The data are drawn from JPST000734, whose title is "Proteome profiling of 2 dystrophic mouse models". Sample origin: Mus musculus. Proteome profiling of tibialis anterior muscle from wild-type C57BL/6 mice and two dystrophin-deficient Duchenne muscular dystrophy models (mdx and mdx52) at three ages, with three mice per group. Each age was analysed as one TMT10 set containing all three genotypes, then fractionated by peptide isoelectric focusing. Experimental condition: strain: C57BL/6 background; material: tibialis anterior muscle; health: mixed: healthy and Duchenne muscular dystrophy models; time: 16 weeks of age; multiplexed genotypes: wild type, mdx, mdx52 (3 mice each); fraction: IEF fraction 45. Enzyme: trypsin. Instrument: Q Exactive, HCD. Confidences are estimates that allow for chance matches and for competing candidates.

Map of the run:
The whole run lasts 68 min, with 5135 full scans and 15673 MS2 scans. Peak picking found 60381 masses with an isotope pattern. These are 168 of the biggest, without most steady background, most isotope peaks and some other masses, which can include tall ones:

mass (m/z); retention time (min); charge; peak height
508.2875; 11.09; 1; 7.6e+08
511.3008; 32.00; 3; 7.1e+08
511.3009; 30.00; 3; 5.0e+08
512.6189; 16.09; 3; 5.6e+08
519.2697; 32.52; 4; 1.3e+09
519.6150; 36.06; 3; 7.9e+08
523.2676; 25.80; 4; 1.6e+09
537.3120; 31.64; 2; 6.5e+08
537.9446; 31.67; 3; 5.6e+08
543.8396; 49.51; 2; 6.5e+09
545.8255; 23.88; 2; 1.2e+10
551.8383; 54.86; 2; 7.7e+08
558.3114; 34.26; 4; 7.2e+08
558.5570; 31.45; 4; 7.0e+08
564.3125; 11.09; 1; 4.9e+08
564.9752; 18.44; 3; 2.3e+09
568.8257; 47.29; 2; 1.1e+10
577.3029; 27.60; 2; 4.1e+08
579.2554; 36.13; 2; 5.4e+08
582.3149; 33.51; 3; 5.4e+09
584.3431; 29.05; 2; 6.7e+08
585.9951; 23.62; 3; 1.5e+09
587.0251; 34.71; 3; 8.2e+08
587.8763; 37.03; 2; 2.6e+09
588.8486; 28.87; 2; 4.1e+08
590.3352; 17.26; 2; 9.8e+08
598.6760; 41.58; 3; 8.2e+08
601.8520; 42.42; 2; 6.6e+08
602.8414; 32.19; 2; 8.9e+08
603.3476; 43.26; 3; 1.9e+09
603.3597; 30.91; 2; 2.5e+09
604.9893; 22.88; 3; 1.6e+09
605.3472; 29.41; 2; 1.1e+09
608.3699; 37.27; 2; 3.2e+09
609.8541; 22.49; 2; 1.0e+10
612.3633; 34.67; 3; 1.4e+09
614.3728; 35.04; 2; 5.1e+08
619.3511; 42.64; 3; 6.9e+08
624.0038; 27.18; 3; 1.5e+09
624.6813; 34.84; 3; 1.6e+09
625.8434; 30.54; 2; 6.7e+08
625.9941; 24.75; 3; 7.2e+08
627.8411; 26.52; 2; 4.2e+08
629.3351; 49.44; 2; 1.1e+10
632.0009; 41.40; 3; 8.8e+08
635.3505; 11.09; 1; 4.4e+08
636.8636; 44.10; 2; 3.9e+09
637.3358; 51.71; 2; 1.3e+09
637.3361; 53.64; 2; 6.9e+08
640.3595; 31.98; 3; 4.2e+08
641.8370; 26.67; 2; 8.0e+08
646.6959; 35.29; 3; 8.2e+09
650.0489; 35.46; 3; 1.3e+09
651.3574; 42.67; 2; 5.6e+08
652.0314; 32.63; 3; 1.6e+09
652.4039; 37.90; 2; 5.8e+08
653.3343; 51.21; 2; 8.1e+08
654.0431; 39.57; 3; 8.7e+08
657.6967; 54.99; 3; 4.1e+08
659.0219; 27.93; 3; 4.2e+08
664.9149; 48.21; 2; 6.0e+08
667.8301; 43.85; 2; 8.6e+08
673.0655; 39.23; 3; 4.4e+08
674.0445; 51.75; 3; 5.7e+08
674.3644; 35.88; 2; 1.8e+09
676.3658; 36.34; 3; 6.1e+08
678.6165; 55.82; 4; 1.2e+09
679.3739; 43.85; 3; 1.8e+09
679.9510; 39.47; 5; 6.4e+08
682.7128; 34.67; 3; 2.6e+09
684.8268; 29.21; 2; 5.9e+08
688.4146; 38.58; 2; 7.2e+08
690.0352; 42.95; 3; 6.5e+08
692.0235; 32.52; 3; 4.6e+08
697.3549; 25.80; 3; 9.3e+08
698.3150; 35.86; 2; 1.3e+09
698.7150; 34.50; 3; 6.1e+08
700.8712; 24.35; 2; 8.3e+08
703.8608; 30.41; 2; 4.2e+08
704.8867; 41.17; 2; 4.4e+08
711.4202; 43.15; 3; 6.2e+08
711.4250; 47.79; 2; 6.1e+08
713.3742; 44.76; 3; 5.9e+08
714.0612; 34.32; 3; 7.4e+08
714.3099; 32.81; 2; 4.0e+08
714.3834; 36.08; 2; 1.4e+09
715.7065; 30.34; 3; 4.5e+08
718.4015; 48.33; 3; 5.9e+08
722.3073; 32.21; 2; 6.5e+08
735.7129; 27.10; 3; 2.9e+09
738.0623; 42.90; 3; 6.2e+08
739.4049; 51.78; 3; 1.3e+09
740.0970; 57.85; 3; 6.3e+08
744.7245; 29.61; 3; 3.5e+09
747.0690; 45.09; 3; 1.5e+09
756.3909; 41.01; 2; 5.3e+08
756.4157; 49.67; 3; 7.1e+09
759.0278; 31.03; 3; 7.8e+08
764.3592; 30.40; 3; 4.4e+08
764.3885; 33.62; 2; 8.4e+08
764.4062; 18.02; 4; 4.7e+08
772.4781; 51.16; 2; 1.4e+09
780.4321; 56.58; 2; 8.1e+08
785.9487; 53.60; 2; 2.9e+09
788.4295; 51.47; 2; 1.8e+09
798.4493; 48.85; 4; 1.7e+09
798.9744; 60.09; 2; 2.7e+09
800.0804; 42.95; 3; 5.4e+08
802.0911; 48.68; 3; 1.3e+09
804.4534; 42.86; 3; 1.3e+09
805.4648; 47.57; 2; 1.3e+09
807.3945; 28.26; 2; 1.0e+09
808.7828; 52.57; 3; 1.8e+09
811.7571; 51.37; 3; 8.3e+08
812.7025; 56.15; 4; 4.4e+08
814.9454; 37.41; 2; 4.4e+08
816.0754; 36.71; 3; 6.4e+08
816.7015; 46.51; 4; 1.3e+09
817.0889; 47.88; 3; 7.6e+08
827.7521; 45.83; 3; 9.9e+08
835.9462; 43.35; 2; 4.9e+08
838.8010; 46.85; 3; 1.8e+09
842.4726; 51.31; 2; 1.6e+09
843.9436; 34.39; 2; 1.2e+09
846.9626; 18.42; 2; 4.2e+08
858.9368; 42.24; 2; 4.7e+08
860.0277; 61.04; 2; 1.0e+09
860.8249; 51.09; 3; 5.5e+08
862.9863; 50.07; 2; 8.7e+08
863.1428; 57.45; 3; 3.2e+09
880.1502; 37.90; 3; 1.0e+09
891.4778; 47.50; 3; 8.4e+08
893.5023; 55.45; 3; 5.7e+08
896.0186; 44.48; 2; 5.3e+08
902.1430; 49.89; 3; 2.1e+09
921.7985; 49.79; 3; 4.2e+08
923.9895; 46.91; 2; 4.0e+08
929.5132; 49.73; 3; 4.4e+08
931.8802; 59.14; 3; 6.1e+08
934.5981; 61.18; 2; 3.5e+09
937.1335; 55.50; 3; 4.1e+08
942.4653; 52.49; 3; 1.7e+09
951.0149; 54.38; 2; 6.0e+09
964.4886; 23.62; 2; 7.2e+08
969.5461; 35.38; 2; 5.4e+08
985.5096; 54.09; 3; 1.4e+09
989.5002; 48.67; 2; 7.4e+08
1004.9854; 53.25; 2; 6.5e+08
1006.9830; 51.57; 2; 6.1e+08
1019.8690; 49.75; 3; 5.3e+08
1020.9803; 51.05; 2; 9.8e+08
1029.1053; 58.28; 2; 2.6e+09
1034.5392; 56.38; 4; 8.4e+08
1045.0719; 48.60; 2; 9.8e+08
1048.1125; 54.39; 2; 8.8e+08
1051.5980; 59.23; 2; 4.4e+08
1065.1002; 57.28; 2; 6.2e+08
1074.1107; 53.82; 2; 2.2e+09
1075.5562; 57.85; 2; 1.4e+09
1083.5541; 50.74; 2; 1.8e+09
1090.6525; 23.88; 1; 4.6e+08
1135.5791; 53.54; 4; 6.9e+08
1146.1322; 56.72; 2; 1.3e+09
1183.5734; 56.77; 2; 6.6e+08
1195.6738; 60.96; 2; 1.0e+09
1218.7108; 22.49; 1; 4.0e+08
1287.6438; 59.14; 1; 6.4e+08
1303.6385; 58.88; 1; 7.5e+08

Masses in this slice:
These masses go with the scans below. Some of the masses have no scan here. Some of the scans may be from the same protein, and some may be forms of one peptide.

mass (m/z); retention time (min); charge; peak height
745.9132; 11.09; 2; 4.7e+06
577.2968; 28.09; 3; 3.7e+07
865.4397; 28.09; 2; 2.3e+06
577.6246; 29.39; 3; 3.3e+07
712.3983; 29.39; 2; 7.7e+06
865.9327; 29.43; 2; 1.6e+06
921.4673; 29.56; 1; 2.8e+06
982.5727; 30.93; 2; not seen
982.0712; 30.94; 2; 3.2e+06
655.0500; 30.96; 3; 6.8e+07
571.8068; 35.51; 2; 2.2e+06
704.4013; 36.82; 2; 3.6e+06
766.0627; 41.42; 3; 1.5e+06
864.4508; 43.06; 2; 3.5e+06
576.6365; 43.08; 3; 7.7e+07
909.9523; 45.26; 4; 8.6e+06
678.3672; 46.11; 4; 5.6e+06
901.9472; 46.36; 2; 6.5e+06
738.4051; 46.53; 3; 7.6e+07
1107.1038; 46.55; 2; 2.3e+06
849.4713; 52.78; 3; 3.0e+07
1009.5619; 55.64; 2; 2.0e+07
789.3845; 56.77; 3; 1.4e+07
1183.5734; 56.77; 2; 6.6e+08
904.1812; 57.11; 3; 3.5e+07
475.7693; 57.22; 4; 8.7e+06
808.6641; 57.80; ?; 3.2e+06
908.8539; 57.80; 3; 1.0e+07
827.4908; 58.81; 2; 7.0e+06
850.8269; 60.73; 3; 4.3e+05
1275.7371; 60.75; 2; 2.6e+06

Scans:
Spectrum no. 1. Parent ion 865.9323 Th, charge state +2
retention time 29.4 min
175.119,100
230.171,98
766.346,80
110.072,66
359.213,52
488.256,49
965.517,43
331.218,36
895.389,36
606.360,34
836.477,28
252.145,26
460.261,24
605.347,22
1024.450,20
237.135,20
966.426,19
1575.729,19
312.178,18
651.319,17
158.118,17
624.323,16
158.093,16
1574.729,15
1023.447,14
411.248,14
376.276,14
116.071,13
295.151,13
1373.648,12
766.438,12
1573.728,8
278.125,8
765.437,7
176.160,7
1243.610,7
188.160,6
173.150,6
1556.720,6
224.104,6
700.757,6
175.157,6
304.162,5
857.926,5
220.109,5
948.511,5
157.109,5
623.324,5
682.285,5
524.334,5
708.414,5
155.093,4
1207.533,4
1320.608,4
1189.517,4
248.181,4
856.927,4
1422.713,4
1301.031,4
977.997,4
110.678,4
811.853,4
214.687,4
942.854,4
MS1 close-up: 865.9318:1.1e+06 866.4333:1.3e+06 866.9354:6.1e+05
Labelled peaks: 175.12 y1 | 312.18 y2 | 411.25 y3 | 524.33 y4 | 708.41 y6 | 765.44 y7 | 836.48 y8 | 965.52 y9 | 1243.61 y11 | 359.21 b1 | 488.26 b2 | 651.32 b3 | 766.35 b4 | 895.39 b5 | 966.43 b6 | 1023.45 b7 | 1207.53 b9 | 1320.61 b10 | 157.11 y1-H2O | 158.09 y1-NH3 | 295.15 y2-NH3 | 1189.52 b9-H2O | 331.22 a1 | 460.26 a2 | 623.32 a3 | 856.93 precursor-H2O 2+ | 237.14 internal VH | 110.07 immonium H | 230.17 intact tag
Sequence: [TMT6plex]-Q[Deamidated]EYDEAGPSIVHR 0.99
Source protein: Actin, alpha skeletal muscle (Acta1, P68134) (or a close relative)

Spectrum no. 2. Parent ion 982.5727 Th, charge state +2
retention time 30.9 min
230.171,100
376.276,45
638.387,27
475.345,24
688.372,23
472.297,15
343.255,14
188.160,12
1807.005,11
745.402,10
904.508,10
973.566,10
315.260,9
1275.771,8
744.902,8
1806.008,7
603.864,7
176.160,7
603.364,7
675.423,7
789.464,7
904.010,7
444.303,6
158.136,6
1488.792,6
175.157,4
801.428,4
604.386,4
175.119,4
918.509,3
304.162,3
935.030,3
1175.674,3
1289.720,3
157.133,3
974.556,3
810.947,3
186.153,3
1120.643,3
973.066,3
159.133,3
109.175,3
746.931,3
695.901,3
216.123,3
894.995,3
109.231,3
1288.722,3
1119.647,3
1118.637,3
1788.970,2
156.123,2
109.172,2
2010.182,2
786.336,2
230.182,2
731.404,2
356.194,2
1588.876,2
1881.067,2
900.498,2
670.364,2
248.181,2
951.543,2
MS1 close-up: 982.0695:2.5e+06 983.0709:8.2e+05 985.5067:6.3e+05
Labelled peaks: 376.28 y1 | 475.35 y2 | 604.39 y3 | 675.42 y4 | 789.46 y5 | 918.51 y6 | 1275.77 y7 | 638.39 y7 2+ | 695.90 y8 2+ | 810.95 y10 2+ | 343.26 b1 | 472.30 b2 | 688.37 b4 | 1288.72 b7 | 1488.79 b9 | 744.90 b9 2+ | 900.50 y6-H2O | 670.36 b4-H2O | 315.26 a1 | 444.30 a2 | 973.07 precursor-H2O 2+ | 973.57 precursor-NH3 2+ | 230.17 intact tag | 745.40 b9 2+ isotope | 1289.72 b7 isotope
Sequence: [TMT6plex]-IETDK[TMT6plex]ENAEVK[TMT6plex] at M+1 0.99
Source protein: Kinectin (Ktn1, Q61595)

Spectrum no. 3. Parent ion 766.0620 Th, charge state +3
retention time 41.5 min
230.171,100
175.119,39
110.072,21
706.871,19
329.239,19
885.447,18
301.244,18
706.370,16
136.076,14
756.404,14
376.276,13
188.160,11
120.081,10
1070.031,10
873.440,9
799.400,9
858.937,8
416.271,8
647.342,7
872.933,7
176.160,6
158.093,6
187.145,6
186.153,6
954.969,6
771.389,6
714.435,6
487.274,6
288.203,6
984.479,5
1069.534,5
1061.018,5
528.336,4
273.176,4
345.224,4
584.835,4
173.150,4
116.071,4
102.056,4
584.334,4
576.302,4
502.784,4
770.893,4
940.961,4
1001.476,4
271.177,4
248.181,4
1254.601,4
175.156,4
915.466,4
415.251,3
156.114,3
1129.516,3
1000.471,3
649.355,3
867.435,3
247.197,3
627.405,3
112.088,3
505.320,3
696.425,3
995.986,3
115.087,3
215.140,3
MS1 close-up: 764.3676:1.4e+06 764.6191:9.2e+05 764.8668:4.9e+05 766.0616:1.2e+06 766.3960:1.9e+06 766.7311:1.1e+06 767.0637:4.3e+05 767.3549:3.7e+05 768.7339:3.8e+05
Labelled peaks: 175.12 y1 | 288.20 y2 | 756.40 y6 | 885.45 y7 | 1000.47 y8 | 1129.52 y9 | 940.96 y13 2+ | 984.48 y14 2+ | 329.24 b1 | 416.27 b2 | 576.30 b3 | 647.34 b4 | 584.33 b6 2+ | 706.37 b8 2+ | 770.89 b9 2+ | 799.40 b10 2+ | 872.93 b11 2+ | 158.09 y1-NH3 | 271.18 y2-NH3 | 867.44 y7-H2O | 995.99 b13-H2O 2+ | 301.24 a1 | 187.15 internal TI-CO | 215.14 internal TI | 102.06 immonium E | 112.09 immonium R-NH3 | 120.08 immonium F | 136.08 immonium Y | 230.17 intact tag | 584.84 b6 2+ isotope | 706.87 b8 2+ isotope | 771.39 b9 2+ isotope | 873.44 b11 2+ isotope | 1001.48 y8 isotope
Sequence: [TMT6plex]-VSC[Carbamidomethyl]AYK[TMT6plex]EDEGFYTIR 0.99
Source protein: Myomesin-3 (Myom3, A2ABU4)

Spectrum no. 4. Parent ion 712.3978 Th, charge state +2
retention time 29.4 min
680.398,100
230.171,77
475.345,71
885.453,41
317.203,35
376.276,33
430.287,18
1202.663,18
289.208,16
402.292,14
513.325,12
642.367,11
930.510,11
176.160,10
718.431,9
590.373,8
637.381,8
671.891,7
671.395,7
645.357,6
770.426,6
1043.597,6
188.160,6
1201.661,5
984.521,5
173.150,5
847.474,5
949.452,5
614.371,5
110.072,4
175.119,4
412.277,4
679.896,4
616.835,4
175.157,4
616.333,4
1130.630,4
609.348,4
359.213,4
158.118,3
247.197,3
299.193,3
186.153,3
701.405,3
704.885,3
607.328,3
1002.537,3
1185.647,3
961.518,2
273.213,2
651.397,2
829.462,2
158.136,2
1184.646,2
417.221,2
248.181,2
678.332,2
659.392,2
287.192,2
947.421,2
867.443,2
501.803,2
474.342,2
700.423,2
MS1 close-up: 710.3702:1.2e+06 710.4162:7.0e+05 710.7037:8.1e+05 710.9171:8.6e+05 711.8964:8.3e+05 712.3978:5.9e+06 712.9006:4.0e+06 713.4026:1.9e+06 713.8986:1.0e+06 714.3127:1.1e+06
Labelled peaks: 376.28 y1 | 475.35 y2 | 590.37 y3 | 718.43 y4 | 847.47 y5 | 317.20 b1 | 430.29 b2 | 949.45 b6 | 700.42 y4-H2O | 701.41 y4-NH3 | 829.46 y5-H2O | 930.51 y6-CH4SO | 1043.60 y7-CH4SO | 412.28 b2-H2O | 513.33 b3-CH4SO | 642.37 b4-CH4SO | 770.43 b5-CH4SO | 885.45 b6-CH4SO | 984.52 b7-CH4SO | 289.21 a1 | 402.29 a2 | 680.40 precursor-CH4SO 2+ | 230.17 intact tag
Sequence: [TMT6plex]-SLM[Oxidation]EQDVK[TMT6plex] 0.99
Source protein: Fermitin family homolog 2 (Fermt2, Q8CIB5)

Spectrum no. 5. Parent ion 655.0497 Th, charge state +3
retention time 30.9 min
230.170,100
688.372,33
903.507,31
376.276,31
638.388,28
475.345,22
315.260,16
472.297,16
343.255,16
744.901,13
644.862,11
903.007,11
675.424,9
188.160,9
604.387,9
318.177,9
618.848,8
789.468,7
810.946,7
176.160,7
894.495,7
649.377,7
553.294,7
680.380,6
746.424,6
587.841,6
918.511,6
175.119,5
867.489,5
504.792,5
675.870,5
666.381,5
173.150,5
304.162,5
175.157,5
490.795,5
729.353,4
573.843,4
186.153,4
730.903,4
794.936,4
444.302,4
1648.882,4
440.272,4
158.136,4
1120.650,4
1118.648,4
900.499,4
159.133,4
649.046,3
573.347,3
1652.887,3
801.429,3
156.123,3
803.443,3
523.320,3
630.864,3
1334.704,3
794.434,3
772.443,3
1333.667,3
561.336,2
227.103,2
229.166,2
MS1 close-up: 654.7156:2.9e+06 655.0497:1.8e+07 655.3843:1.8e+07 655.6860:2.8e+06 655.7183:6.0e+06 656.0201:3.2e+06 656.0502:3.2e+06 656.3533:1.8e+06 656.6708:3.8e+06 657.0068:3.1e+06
Labelled peaks: 376.28 y1 | 475.35 y2 | 604.39 y3 | 675.42 y4 | 789.47 y5 | 918.51 y6 | 638.39 y7 2+ | 746.42 y9 2+ | 810.95 y10 2+ | 343.26 b1 | 472.30 b2 | 573.35 b3 | 688.37 b4 | 523.32 b5 2+ | 587.84 b6 2+ | 644.86 b7 2+ | 680.38 b8 2+ | 744.90 b9 2+ | 794.43 b10 2+ | 772.44 y5-NH3 | 900.50 y6-H2O | 315.26 a1 | 444.30 a2 | 649.05 precursor-H2O 3+ | 649.38 precursor-NH3 3+ | 230.17 intact tag | 794.94 b10 2+ isotope
Sequence: [TMT6plex]-IETDK[TMT6plex]ENAEVK[TMT6plex] 0.99
Source protein: Kinectin (Ktn1, Q61595)

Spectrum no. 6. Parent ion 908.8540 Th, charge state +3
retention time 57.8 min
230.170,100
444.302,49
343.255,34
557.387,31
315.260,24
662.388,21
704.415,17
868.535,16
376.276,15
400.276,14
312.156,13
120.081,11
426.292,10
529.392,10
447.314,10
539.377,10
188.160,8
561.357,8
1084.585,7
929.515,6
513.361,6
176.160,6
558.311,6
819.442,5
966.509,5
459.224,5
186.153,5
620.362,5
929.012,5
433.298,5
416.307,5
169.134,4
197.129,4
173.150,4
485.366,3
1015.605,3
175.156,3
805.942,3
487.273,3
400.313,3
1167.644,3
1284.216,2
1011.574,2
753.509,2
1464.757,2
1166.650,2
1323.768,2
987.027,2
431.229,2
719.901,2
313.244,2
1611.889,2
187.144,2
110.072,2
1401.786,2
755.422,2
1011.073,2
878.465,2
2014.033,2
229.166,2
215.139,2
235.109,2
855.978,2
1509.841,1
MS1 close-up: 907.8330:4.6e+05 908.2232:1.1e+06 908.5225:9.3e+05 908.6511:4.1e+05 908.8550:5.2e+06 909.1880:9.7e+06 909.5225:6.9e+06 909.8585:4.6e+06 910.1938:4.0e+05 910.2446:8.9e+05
Labelled peaks: 376.28 y1 | 447.31 y2 | 561.36 y3 | 704.42 y4 | 819.44 y5 | 966.51 y6 | 1323.77 y7 | 662.39 y7 2+ | 719.90 y8 2+ | 1509.84 y9 | 755.42 y9 2+ | 805.94 y10 2+ | 929.01 y12 2+ | 1084.59 y15 2+ | 343.26 b1 | 444.30 b2 | 557.39 b3 | 753.51 b5 | 868.54 b6 | 1015.61 b7 | 1401.79 b11 | 1011.07 b14 2+ | 426.29 b2-H2O | 539.38 b3-H2O | 315.26 a1 | 416.31 a2 | 529.39 a3 | 169.13 internal PV-CO | 187.14 internal TL-CO | 197.13 internal PV | 215.14 internal TL | 312.16 internal PVD | 459.22 internal PVDF | 620.36 internal DK[TMT6plex]F | 120.08 immonium F | 230.17 intact tag | 929.52 y12 2+ isotope | 1011.57 b14 2+ isotope
Sequence: [TMT6plex]-ITLPVDFVTADK[TMT6plex]FDE[Methyl]NAK[TMT6plex] 0.90
Source protein: Phosphoglycerate kinase 1 (Pgk1, P09411)

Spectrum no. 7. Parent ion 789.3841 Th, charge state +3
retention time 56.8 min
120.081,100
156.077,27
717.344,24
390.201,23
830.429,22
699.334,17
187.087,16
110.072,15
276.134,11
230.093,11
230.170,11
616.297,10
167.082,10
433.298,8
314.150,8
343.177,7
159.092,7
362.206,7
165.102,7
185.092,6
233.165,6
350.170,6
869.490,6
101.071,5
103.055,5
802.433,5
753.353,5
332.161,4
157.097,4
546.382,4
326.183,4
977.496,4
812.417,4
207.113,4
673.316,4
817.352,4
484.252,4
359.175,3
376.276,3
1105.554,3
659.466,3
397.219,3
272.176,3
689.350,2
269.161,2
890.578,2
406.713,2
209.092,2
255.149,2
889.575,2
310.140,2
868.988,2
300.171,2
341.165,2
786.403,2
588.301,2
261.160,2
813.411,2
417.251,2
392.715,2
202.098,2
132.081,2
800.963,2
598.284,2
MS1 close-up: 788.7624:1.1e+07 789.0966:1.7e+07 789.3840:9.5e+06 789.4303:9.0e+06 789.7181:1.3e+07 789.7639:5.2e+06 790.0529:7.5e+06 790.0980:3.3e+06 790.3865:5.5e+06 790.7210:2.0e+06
Labelled peaks: 156.08 y1 | 269.16 y2 | 326.18 y3 | 397.22 y4 | 484.25 y5 | 817.35 y8 | 390.20 b1 | 616.30 b3 | 717.34 b4 | 830.43 b5 | 977.50 b6 | 1105.55 b7 | 753.35 y8-CH4SO | 598.28 b3-H2O | 699.33 b4-H2O | 812.42 b5-H2O | 362.21 a1 | 588.30 a3 | 689.35 a4 | 802.43 a5 | 157.10 internal PS-CO | 167.08 internal PS-H2O | 185.09 internal PS | 233.17 internal LF-CO | 261.16 internal LF | 276.13 internal FQ | 314.15 internal PSF-H2O | 332.16 internal PSF | 101.07 immonium Q | 110.07 immonium H | 120.08 immonium F | 230.17 intact tag
Sequence: [TMT6plex]-C[Carbamidomethyl]PETLFQPSFIGM[Oxidation]ESAGIH 0.99
Source protein: Actin, alpha skeletal muscle (Acta1, P68134) (or a close relative)

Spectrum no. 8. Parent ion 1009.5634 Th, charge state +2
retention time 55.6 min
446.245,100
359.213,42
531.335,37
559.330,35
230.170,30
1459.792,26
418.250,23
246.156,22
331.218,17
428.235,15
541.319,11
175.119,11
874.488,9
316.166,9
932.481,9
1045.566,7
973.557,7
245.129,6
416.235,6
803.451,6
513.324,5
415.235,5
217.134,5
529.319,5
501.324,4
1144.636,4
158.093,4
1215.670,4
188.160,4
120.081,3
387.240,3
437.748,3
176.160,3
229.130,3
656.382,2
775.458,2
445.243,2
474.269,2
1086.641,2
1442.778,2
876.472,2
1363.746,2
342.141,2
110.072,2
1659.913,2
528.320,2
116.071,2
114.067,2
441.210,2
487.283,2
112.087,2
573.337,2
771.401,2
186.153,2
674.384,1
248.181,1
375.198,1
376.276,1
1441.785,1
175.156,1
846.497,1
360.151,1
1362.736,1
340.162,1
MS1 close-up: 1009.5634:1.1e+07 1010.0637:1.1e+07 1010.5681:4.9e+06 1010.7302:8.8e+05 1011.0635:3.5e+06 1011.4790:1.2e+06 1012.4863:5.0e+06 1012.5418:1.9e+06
Labelled peaks: 175.12 y1 | 246.16 y2 | 375.20 y3 | 474.27 y4 | 573.34 y5 | 674.38 y6 | 932.48 y9 | 1045.57 y10 | 1144.64 y11 | 1215.67 y12 | 1362.74 y13 | 1459.79 y14 | 1659.91 y16 | 359.21 b1 | 446.25 b2 | 559.33 b3 | 656.38 b4 | 803.45 b5 | 874.49 b6 | 973.56 b7 | 1086.64 b8 | 158.09 y1-NH3 | 229.13 y2-NH3 | 771.40 y7-NH3 | 1441.79 y14-H2O | 1442.78 y14-NH3 | 428.24 b2-H2O | 541.32 b3-H2O | 331.22 a1 | 418.25 a2 | 531.34 a3 | 775.46 a5 | 846.50 a6 | 217.13 internal PF-CO | 245.13 internal PF | 316.17 internal PFA | 360.15 internal GSNT | 415.24 internal PFAV | 445.24 internal SIPF | 528.32 internal PFAVI | 112.09 immonium R-NH3 | 120.08 immonium F | 230.17 intact tag | 1363.75 y13 isotope
Sequence: [TMT6plex]-ESIPFAVIGSNTVVEAR 0.99
Source protein: Septin-4 (Septin4, P28661)

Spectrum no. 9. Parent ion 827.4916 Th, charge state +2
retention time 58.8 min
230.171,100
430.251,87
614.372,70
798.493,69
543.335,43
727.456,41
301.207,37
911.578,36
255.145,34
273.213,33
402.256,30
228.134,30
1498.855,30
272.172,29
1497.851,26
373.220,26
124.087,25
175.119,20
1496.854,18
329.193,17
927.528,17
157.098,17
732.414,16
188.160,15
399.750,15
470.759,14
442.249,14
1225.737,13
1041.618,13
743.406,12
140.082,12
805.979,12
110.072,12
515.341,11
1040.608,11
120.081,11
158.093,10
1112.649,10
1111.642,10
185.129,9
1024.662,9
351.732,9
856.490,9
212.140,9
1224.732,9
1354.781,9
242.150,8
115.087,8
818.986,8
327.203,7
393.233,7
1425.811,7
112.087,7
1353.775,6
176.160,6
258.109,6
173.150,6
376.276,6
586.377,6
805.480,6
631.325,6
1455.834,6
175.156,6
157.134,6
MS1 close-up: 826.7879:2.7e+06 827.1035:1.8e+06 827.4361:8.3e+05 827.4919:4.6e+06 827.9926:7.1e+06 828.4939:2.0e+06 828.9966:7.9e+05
Labelled peaks: 175.12 y1 | 272.17 y2 | 373.22 y3 | 743.41 y6 | 856.49 y7 | 927.53 y8 | 1040.61 y9 | 1111.64 y10 | 1224.73 y11 | 1353.78 y12 | 301.21 b1 | 430.25 b2 | 543.34 b3 | 614.37 b4 | 727.46 b5 | 798.49 b6 | 911.58 b7 | 1024.66 b8 | 158.09 y1-NH3 | 255.15 y2-NH3 | 273.21 a1 | 402.26 a2 | 515.34 a3 | 586.38 a4 | 818.99 precursor-NH3 2+ | 157.13 internal LA-CO | 185.13 internal LA | 242.15 internal LQ | 258.11 internal QE | 112.09 immonium R-NH3 | 230.17 intact tag | 1041.62 y9 isotope | 1112.65 y10 isotope | 1354.78 y12 isotope
Sequence: [TMT6plex]-AELALALLQETPR 0.99
Source protein: E3 ubiquitin-protein ligase RNF31 (Rnf31, Q924T7)

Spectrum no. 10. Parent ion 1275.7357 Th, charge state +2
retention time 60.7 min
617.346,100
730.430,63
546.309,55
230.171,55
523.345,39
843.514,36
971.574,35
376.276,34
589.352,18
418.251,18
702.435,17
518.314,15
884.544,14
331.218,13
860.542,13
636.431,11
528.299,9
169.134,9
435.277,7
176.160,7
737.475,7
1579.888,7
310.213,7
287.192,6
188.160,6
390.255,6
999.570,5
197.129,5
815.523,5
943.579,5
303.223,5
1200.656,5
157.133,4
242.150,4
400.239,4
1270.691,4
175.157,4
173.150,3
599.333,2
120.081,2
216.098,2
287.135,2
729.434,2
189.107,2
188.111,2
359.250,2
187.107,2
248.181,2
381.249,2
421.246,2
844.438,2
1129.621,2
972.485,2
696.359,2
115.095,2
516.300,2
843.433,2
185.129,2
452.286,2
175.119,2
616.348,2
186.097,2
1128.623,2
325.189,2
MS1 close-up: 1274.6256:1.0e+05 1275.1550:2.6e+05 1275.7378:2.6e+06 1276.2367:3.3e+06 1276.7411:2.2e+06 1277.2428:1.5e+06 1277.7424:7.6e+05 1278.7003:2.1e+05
Labelled peaks: 376.28 y1 | 523.35 y2 | 636.43 y3 | 737.48 y4 | 884.54 y5 | 999.57 y6 | 1128.62 y7 | 1270.69 y9 | 1579.89 y12 | 331.22 b1 | 418.25 b2 | 546.31 b3 | 617.35 b4 | 730.43 b5 | 843.51 b6 | 971.57 b7 | 359.25 y1-NH3 | 400.24 b2-H2O | 528.30 b3-H2O | 599.33 b4-H2O | 303.22 a1 | 390.26 a2 | 518.31 a3 | 589.35 a4 | 702.44 a5 | 815.52 a6 | 943.58 a7 | 157.13 internal AI-CO | 169.13 internal PV-CO | 185.13 internal AI | 197.13 internal PV | 216.10 internal SQ | 242.15 internal LQ | 287.14 internal SQA | 310.21 internal PVL | 325.19 internal QPV | 381.25 internal PVLA | 452.29 internal ILQP | 120.08 immonium F | 230.17 intact tag | 1129.62 y7 isotope
Sequence: [TMT6plex]-TSQAILQPVLAAEDFTIFK[TMT6plex] 0.99
Source protein: Cilia- and flagella-associated protein 36 (Cfap36, Q8C6E0)

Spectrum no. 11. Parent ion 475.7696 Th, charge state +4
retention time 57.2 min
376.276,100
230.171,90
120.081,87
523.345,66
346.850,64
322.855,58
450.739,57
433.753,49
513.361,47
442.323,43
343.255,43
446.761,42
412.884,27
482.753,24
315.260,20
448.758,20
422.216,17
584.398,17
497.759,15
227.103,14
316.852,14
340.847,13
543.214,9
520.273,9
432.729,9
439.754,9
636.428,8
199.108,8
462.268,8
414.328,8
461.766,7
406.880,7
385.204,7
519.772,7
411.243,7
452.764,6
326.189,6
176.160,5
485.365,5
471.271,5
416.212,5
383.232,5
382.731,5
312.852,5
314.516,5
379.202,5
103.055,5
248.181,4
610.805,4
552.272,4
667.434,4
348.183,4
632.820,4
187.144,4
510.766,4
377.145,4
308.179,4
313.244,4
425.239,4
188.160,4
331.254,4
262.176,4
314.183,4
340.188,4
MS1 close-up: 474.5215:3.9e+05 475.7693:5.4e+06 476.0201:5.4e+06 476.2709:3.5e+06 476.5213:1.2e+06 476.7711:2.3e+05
Labelled peaks: 376.28 y1 | 523.35 y2 | 262.18 y2 2+ | 636.43 y3 | 450.74 y5 2+ | 343.26 b1 | 442.32 b2 | 513.36 b3 | 584.40 b4 | 667.43 b5-H2O | 315.26 a1 | 414.33 a2 | 485.37 a3 | 471.27 precursor-H2O 4+ | 120.08 immonium F | 230.17 intact tag
Sequence: [TMT6plex]-IVAATLSDPELFK[TMT6plex] with a calcium ion in place of two protons (+37.947 Da) (unlocalised) 0.90
Source protein: Aspartate aminotransferase, cytoplasmic (Got1, P05201)

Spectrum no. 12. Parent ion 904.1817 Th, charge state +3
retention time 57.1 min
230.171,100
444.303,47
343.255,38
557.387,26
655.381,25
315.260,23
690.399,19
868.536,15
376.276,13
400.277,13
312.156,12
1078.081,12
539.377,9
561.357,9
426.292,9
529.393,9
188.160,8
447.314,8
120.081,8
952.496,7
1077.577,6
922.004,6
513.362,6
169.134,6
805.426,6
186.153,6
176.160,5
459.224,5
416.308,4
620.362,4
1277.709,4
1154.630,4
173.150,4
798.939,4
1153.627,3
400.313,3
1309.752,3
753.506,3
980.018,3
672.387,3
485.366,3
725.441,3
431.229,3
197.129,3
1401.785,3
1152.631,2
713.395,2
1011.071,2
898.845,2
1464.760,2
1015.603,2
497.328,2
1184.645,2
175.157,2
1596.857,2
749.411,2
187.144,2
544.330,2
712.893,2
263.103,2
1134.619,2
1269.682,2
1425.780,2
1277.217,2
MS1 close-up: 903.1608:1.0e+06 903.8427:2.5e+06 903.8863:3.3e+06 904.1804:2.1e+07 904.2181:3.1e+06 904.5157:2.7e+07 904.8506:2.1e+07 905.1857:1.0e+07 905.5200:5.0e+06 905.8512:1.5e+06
Relative to scan 6, this peptide measures about 14.02 Da lighter. Shared peaks include scan 6's b5, b6, b7, b11, b14 2+, y1, y2 and y3. Shifted by that mass, divided by the ion's charge: scan 6's y4 to 690.40, y5 to 805.43, y6 to 952.50, y7 to 1309.75, y7 2+ to 655.38.
Labelled peaks: 376.28 y1 | 447.31 y2 | 561.36 y3 | 690.40 y4 | 805.43 y5 | 952.50 y6 | 1309.75 y7 | 655.38 y7 2+ | 712.89 y8 2+ | 1596.86 y10 | 798.94 y10 2+ | 922.00 y12 2+ | 1077.58 y15 2+ | 1184.65 y17 2+ | 343.26 b1 | 444.30 b2 | 557.39 b3 | 753.51 b5 | 868.54 b6 | 1015.60 b7 | 1401.79 b11 | 1011.07 b14 2+ | 544.33 y3-NH3 | 672.39 y4-H2O | 426.29 b2-H2O | 539.38 b3-H2O | 315.26 a1 | 416.31 a2 | 529.39 a3 | 169.13 internal PV-CO | 197.13 internal PV | 263.10 internal DF | 312.16 internal PVD | 459.22 internal PVDF | 620.36 internal DK[TMT6plex]F | 120.08 immonium F | 230.17 intact tag | 713.40 y8 2+ isotope | 1078.08 y15 2+ isotope
Sequence: [TMT6plex]-ITLPVDFVTADK[TMT6plex]FDENAK[TMT6plex] 0.99
Source protein: Phosphoglycerate kinase 1 (Pgk1, P09411)

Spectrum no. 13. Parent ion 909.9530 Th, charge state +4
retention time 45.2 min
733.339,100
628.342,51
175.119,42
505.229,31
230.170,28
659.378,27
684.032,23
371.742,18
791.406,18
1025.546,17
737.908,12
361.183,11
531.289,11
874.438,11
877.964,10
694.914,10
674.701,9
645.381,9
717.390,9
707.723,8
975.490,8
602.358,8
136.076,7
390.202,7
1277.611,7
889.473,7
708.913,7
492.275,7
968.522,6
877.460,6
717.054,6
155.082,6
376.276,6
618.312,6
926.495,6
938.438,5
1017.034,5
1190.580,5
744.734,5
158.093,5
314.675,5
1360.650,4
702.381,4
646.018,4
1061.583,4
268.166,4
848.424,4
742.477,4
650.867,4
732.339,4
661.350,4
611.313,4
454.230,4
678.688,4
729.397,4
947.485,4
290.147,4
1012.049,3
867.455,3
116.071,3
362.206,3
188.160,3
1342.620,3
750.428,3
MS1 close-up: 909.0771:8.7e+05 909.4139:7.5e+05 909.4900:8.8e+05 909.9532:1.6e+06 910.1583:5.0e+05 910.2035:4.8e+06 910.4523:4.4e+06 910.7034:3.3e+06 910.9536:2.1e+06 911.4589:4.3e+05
Labelled peaks: 175.12 y1 | 290.15 y2 | 361.18 y3 | 531.29 y5 | 628.34 y6 | 314.68 y6 2+ | 791.41 y7 | 938.44 y8 | 390.20 b1 | 505.23 b2 | 618.31 b3 | 733.34 b4 | 737.91 b8 2+ | 492.28 b8 3+ | 968.52 b12 2+ | 646.02 b12 3+ | 1025.55 b13 2+ | 684.03 b13 3+ | 717.05 b14 3+ | 158.09 y1-NH3 | 611.31 y6-NH3 | 874.44 y8-CH4SO | 975.49 y9-CH4SO | 1190.58 y12-CH4SO | 1277.61 y13-CH4SO | 729.40 b8-NH3 2+ | 1017.03 b13-NH3 2+ | 362.21 a1 | 155.08 internal PG | 268.17 internal PGI | 454.23 internal PGIAD | 742.48 internal DIRK[TMT6plex] | 136.08 immonium Y | 230.17 intact tag | 717.39 b14 3+ isotope
Sequence: [TMT6plex]-C[Carbamidomethyl]DIDIRK[TMT6plex]DLYANNVM[Oxidation]SGGTTM[Oxidation]YPGIADR 0.99
Source protein: Actin, alpha skeletal muscle (Acta1, P68134)

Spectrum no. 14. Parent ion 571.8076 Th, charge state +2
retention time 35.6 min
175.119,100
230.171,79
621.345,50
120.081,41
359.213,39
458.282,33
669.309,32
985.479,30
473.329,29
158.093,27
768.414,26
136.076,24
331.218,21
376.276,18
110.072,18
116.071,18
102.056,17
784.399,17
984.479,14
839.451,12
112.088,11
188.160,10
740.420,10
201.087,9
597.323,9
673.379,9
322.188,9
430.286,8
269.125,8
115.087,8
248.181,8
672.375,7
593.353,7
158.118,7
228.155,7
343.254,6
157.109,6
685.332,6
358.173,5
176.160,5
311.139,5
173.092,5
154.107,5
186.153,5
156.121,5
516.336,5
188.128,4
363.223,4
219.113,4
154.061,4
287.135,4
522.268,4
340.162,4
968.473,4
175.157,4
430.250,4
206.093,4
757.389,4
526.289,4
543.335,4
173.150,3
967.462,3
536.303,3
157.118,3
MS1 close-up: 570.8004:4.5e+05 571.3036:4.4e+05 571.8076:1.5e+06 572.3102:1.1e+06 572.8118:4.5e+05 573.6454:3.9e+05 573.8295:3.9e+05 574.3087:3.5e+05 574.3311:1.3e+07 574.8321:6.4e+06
Labelled peaks: 175.12 y1 | 522.27 y4 | 685.33 y5 | 784.40 y6 | 359.21 b1 | 458.28 b2 | 621.35 b3 | 768.41 b4 | 839.45 b5 | 157.11 y1-H2O | 158.09 y1-NH3 | 287.14 y2-NH3 | 358.17 y3-NH3 | 331.22 a1 | 430.29 a2 | 593.35 a3 | 740.42 a4 | 173.09 internal AE-CO | 201.09 internal AE | 219.11 internal FA | 311.14 internal YF | 102.06 immonium E | 112.09 immonium R-NH3 | 120.08 immonium F | 136.08 immonium Y | 230.17 intact tag
Sequence: [TMT6plex]-EVYFAER 0.99
Source protein: Cysteine-rich protein 1 (Crip1, P63254)

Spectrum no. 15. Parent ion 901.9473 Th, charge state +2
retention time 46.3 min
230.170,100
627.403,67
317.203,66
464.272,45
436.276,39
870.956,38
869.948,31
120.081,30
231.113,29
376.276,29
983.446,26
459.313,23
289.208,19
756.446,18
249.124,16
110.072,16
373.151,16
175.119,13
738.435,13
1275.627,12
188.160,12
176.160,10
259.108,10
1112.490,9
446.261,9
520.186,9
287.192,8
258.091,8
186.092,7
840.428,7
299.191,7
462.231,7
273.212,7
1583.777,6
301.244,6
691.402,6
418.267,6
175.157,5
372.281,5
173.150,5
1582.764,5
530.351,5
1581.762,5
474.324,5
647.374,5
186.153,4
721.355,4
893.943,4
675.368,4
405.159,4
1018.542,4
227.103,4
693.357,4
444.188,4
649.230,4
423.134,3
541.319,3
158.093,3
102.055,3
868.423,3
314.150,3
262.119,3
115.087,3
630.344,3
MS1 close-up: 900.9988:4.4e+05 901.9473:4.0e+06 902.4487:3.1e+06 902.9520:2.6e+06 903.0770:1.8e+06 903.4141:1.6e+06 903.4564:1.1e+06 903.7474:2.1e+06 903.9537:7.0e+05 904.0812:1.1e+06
Labelled peaks: 376.28 y1 | 691.40 y4 | 317.20 b1 | 464.27 b2 | 721.36 b4 | 868.42 b5 | 983.45 b6 | 1112.49 b7 | 459.31 y2-CH4SO | 530.35 y3-CH4SO | 627.40 y4-CH4SO | 756.45 y5-CH4SO | 1018.54 y7-CH4SO | 1275.63 y9-CH4SO | 446.26 b2-H2O | 289.21 a1 | 436.28 a2 | 693.36 a4 | 840.43 a5 | 869.95 precursor-CH4SO 2+ | 405.16 internal FPC[Carbamidomethyl] | 423.13 internal C[Carbamidomethyl]FD | 520.19 internal PC[Carbamidomethyl]FD | 649.23 internal PC[Carbamidomethyl]FDE | 102.06 immonium E | 120.08 immonium F | 230.17 intact tag
Sequence: [TMT6plex]-SFPC[Carbamidomethyl]FDEPAM[Oxidation]K[TMT6plex] 0.99
Source protein: Aminopeptidase N (Anpep, P97449)

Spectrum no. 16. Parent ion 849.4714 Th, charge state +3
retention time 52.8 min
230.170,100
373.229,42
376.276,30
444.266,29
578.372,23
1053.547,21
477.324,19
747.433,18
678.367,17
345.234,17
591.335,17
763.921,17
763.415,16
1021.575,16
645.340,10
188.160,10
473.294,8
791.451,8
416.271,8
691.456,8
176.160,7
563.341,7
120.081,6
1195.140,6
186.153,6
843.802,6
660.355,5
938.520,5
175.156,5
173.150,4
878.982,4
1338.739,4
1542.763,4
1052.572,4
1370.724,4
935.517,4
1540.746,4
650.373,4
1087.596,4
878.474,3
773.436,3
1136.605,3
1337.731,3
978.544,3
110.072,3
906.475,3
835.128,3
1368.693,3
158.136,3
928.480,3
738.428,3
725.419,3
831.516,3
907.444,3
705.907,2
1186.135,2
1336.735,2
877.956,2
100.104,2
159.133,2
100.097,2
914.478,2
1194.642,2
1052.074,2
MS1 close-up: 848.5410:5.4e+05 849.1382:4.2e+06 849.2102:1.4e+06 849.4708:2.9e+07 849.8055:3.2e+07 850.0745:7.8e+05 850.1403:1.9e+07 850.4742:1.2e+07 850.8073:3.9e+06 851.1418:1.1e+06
Labelled peaks: 376.28 y1 | 477.32 y2 | 578.37 y3 | 691.46 y4 | 1021.58 y8 | 1136.61 y9 | 747.43 y10 2+ | 878.47 y12 2+ | 978.54 y14 2+ | 1052.07 y15 2+ | 1087.60 y16 2+ | 373.23 b1 | 444.27 b2 | 591.34 b3 | 678.37 b4 | 791.45 b5 | 938.52 b6 | 1053.55 b7 | 705.91 b8 2+ | 763.42 b9 2+ | 877.96 b12 2+ | 928.48 b13 2+ | 831.52 y6-H2O | 738.43 y10-H2O 2+ | 660.36 b4-H2O | 773.44 b5-H2O | 345.23 a1 | 416.27 a2 | 563.34 a3 | 650.37 a4 | 843.80 precursor-NH3 3+ | 473.29 internal DK[TMT6plex] | 645.34 internal DK[TMT6plex]DG | 120.08 immonium F | 230.17 intact tag | 763.92 b9 2+ isotope | 878.98 y12 2+ isotope | 1052.57 y15 2+ isotope
Sequence: [TMT6plex]-E[Methyl]AFSLFDK[TMT6plex]DGDGTITTK[TMT6plex] 0.90
Source protein: Calmodulin-1 (Calm1, P0DP26)

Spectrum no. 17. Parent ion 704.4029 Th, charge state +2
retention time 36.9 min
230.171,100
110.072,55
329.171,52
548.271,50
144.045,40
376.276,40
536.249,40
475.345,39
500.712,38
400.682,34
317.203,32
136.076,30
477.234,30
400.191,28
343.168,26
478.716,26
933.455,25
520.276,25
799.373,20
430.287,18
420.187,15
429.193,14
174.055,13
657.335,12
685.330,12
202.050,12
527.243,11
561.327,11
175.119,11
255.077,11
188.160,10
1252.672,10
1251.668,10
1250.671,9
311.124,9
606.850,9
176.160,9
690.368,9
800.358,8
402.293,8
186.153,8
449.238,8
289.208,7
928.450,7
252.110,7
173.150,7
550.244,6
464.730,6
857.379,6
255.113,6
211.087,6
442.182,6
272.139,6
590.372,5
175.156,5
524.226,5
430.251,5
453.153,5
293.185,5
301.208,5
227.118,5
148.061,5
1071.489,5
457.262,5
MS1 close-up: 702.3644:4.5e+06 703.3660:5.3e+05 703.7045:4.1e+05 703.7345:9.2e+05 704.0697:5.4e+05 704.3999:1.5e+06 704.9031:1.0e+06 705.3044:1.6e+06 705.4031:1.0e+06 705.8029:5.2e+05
Relative to scan 4, the neutral mass is about 15.99 Da lighter. Shared peaks include that scan's b1, b2, y1, y2 and y3. Shifted by that mass: that scan's b6 to 933.46.
Labelled peaks: 376.28 y1 | 475.35 y2 | 590.37 y3 | 317.20 b1 | 430.29 b2 | 561.33 b3 | 690.37 b4 | 933.46 b6 | 289.21 a1 | 402.29 a2 | 230.17 intact tag
Sequence: [TMT6plex]-SLMEQDVK[TMT6plex] 0.98
Source protein: Fermitin family homolog 2 (Fermt2, Q8CIB5)

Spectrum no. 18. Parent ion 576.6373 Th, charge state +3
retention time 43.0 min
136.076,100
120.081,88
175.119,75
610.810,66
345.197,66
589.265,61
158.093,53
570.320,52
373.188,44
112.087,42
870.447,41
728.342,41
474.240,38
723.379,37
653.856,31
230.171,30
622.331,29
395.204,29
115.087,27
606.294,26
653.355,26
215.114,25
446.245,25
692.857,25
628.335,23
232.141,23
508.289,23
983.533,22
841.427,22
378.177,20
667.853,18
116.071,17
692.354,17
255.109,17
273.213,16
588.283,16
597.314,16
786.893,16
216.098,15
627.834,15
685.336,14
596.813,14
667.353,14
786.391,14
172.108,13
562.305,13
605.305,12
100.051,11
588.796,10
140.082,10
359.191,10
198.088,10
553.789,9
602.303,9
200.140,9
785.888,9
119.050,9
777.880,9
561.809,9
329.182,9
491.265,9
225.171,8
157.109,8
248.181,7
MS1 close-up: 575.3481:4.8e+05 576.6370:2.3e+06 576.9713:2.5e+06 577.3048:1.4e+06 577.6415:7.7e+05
Labelled peaks: 175.12 y1 | 232.14 y2 | 395.20 y3 | 508.29 y4 | 622.33 y5 | 723.38 y6 | 870.45 y7 | 983.53 y8 | 570.32 y9 2+ | 627.83 y10 2+ | 692.35 y11 2+ | 345.20 b1 | 474.24 b2 | 589.27 b3 | 373.19 b4 2+ | 553.79 b7 2+ | 610.81 b8 2+ | 667.35 b9 2+ | 157.11 y1-H2O | 158.09 y1-NH3 | 215.11 y2-NH3 | 378.18 y3-NH3 | 491.27 y4-NH3 | 605.31 y5-NH3 | 561.81 y9-NH3 2+ | 728.34 b4-NH3 | 841.43 b5-NH3 | 446.25 a2 | 198.09 internal TN-H2O | 216.10 internal TN | 329.18 internal TNL | 112.09 immonium R-NH3 | 120.08 immonium F | 136.08 immonium Y | 230.17 intact tag | 667.85 b9 2+ isotope | 692.86 y11 2+ isotope
Sequence: [TMT6plex]-DEDRIFTNLYGR 0.99
Source protein: NADH dehydrogenase [ubiquinone] flavoprotein 1, mitochondrial (Ndufv1, Q91YT0)

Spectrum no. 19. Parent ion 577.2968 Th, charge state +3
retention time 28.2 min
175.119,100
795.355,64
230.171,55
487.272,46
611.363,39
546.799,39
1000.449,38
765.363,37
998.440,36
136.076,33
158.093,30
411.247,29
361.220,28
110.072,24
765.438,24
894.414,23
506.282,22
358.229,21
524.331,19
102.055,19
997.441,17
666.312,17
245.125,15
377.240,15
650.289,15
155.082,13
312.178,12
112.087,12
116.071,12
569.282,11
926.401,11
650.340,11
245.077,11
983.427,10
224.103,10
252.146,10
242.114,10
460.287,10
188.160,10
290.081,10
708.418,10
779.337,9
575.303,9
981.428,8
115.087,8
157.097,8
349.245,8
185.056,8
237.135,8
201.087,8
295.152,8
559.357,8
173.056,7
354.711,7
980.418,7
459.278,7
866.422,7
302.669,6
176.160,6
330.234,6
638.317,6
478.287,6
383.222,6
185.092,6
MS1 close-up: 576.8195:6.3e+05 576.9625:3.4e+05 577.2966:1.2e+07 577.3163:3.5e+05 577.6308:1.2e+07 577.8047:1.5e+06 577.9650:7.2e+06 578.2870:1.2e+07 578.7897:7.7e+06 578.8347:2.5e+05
Relative to scan 1, this peptide measures about 0.98 Da lighter. The peaks in common include scan 1's y1, y2, y3, y4, y6 and y7. Moved by the same mass: scan 1's b1 to 358.23, b2 to 487.27, b3 to 650.34, b4 to 765.36.
Labelled peaks: 175.12 y1 | 312.18 y2 | 411.25 y3 | 524.33 y4 | 611.36 y5 | 708.42 y6 | 354.71 y6 2+ | 765.44 y7 | 383.22 y7 2+ | 358.23 b1 | 487.27 b2 | 650.34 b3 | 765.36 b4 | 158.09 y1-NH3 | 295.15 y2-NH3 | 330.23 a1 | 459.28 a2 | 155.08 internal GP | 157.10 internal PS-CO | 185.09 internal PS | 201.09 internal EA | 224.10 internal GPS-H2O | 237.14 internal VH | 242.11 internal GPS | 245.08 internal DE | 102.06 immonium E | 110.07 immonium H | 112.09 immonium R-NH3 | 136.08 immonium Y | 230.17 intact tag
Sequence: [TMT6plex]-QEYDEAGPSIVHR 0.99
Source protein: Actin, alpha skeletal muscle (Acta1, P68134) (or a close relative)

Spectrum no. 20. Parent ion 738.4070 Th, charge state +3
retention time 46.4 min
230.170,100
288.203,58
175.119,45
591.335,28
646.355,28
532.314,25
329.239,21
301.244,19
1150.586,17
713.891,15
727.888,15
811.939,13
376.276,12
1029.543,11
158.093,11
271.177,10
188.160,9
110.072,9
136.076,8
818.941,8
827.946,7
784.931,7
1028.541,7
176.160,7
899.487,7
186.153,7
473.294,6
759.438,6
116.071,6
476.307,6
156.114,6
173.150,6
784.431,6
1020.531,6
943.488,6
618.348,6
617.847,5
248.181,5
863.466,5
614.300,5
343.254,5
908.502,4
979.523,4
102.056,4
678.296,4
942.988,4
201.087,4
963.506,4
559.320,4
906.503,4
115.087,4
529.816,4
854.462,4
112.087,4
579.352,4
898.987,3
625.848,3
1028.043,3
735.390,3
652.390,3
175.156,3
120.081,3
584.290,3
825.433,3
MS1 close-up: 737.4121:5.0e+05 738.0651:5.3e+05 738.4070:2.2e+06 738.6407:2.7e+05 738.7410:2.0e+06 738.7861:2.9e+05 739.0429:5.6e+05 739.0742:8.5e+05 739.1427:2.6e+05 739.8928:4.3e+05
Labelled peaks: 175.12 y1 | 288.20 y2 | 559.32 y5 | 646.36 y6 | 759.44 y7 | 979.52 y9 | 1150.59 y11 | 811.94 y13 2+ | 942.99 y15 2+ | 329.24 b1 | 476.31 b2 | 591.34 b3 | 532.31 b5 2+ | 617.85 b7 2+ | 727.89 b9 2+ | 784.43 b10 2+ | 827.95 b11 2+ | 863.47 b12 2+ | 898.99 b13 2+ | 963.51 b14 2+ | 158.09 y1-NH3 | 271.18 y2-NH3 | 818.94 b11-H2O 2+ | 854.46 b12-H2O 2+ | 301.24 a1 | 201.09 internal AE | 473.29 internal DK[TMT6plex] | 735.39 internal FDK[TMT6plex]D | 102.06 immonium E | 112.09 immonium R-NH3 | 120.08 immonium F | 136.08 immonium Y | 230.17 intact tag | 618.35 b7 2+ isotope | 784.93 b10 2+ isotope | 899.49 b13 2+ isotope | 943.49 y15 2+ isotope
Sequence: [TMT6plex]-VFDK[TMT6plex]DGNGYISAAELR 0.99
Source protein: Calmodulin-1 (Calm1, P0DP26)

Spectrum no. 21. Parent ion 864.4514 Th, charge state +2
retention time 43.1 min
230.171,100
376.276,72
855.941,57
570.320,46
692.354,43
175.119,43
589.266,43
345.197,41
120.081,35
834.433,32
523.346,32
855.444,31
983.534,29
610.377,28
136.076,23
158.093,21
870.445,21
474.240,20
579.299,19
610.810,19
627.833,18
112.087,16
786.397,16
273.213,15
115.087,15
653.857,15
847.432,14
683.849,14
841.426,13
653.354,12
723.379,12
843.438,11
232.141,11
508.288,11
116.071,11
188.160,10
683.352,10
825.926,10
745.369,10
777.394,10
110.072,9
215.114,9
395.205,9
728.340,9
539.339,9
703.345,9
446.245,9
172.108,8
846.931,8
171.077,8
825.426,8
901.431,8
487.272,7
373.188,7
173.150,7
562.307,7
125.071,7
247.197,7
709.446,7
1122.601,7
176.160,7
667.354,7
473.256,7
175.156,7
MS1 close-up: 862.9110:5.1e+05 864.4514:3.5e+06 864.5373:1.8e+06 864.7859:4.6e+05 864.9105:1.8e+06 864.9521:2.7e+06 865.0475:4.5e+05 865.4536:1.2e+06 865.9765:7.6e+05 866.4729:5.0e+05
The same neutral mass as scan 18, in a different charge state and at about the same time. Recurring here: that scan's y3, y4, y6, y7, y8, y9 2+, y10 2+ and y11 2+.
Labelled peaks: 175.12 y1 | 232.14 y2 | 395.21 y3 | 508.29 y4 | 723.38 y6 | 870.45 y7 | 983.53 y8 | 570.32 y9 2+ | 627.83 y10 2+ | 692.35 y11 2+ | 345.20 b1 | 474.24 b2 | 589.27 b3 | 745.37 b4 | 610.81 b8 2+ | 667.35 b9 2+ | 777.39 b11 2+ | 158.09 y1-NH3 | 215.11 y2-NH3 | 1122.60 y9-NH3 | 683.35 y11-H2O 2+ | 728.34 b4-NH3 | 841.43 b5-NH3 | 446.25 a2 | 855.44 precursor-H2O 2+ | 855.94 precursor-NH3 2+ | 112.09 immonium R-NH3 | 120.08 immonium F | 136.08 immonium Y | 230.17 intact tag | 683.85 y11-H2O 2+ isotope
Sequence: [TMT6plex]-DEDRIFTNLYGR 0.99
Source protein: NADH dehydrogenase [ubiquinone] flavoprotein 1, mitochondrial (Ndufv1, Q91YT0)

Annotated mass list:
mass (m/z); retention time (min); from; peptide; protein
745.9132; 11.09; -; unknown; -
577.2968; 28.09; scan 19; [TMT6plex]-QEYDEAGPSIVHR; Acta1 (or a close relative)
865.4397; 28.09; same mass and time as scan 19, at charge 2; [TMT6plex]-QEYDEAGPSIVHR; Acta1 (or a close relative)
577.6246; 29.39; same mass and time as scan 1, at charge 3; [TMT6plex]-Q[Deamidated]EYDEAGPSIVHR; Acta1 (or a close relative)
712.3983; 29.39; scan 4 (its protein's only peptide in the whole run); [TMT6plex]-SLM[Oxidation]EQDVK[TMT6plex]; Fermt2 (rests on one peptide)
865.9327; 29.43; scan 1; [TMT6plex]-Q[Deamidated]EYDEAGPSIVHR; Acta1 (or a close relative)
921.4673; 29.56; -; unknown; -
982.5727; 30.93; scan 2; [TMT6plex]-IETDK[TMT6plex]ENAEVK[TMT6plex] at M+1; Ktn1
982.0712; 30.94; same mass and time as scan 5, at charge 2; [TMT6plex]-IETDK[TMT6plex]ENAEVK[TMT6plex]; Ktn1
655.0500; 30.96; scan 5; [TMT6plex]-IETDK[TMT6plex]ENAEVK[TMT6plex]; Ktn1
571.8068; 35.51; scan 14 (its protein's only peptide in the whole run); [TMT6plex]-EVYFAER; Crip1 (rests on one peptide)
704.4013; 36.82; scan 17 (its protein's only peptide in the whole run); [TMT6plex]-SLMEQDVK[TMT6plex]; Fermt2 (rests on one peptide)
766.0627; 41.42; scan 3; [TMT6plex]-VSC[Carbamidomethyl]AYK[TMT6plex]EDEGFYTIR; Myom3
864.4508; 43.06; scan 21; [TMT6plex]-DEDRIFTNLYGR; Ndufv1
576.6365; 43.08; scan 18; [TMT6plex]-DEDRIFTNLYGR; Ndufv1
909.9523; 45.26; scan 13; [TMT6plex]-C[Carbamidomethyl]DIDIRK[TMT6plex]DLYANNVM[Oxidation]SGGTTM[Oxidation]YPGIADR; Acta1
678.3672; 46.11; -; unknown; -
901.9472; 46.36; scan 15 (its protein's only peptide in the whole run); [TMT6plex]-SFPC[Carbamidomethyl]FDEPAM[Oxidation]K[TMT6plex]; Anpep (rests on one peptide)
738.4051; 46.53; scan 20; [TMT6plex]-VFDK[TMT6plex]DGNGYISAAELR; Calm1
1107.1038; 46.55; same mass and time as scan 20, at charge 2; [TMT6plex]-VFDK[TMT6plex]DGNGYISAAELR; Calm1
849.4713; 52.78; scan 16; [TMT6plex]-E[Methyl]AFSLFDK[TMT6plex]DGDGTITTK[TMT6plex]; Calm1
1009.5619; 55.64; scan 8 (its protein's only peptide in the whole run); [TMT6plex]-ESIPFAVIGSNTVVEAR; Septin4 (rests on one peptide)
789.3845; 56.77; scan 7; [TMT6plex]-C[Carbamidomethyl]PETLFQPSFIGM[Oxidation]ESAGIH; Acta1 (or a close relative)
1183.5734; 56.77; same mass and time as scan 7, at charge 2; [TMT6plex]-C[Carbamidomethyl]PETLFQPSFIGM[Oxidation]ESAGIH; Acta1 (or a close relative)
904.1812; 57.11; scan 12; [TMT6plex]-ITLPVDFVTADK[TMT6plex]FDENAK[TMT6plex]; Pgk1
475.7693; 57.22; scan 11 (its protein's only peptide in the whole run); [TMT6plex]-IVAATLSDPELFK[TMT6plex], carrying a calcium ion in place of two protons (+37.947 Da) at an undetermined site; Got1 (rests on one peptide)
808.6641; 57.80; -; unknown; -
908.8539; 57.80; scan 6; [TMT6plex]-ITLPVDFVTADK[TMT6plex]FDE[Methyl]NAK[TMT6plex]; Pgk1
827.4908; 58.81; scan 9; [TMT6plex]-AELALALLQETPR; Rnf31
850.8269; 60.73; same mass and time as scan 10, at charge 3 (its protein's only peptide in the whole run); [TMT6plex]-TSQAILQPVLAAEDFTIFK[TMT6plex]; Cfap36 (rests on one peptide)
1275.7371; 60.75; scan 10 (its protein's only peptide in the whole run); [TMT6plex]-TSQAILQPVLAAEDFTIFK[TMT6plex]; Cfap36 (rests on one peptide)

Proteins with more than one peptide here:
- Scans 1, 7, 13 and 19: 3 peptides of Actin, alpha skeletal muscle (Acta1, P68134). These scans cover residues 259-277, 287-314 and 362-374 of its 377 residues. 2 of the peptides could also come from a close relative.
- Scans 16 and 20: 2 peptides of Calmodulin-1 (Calm1, P0DP26). These scans cover residues 15-31 and 92-107 of its 149 residues.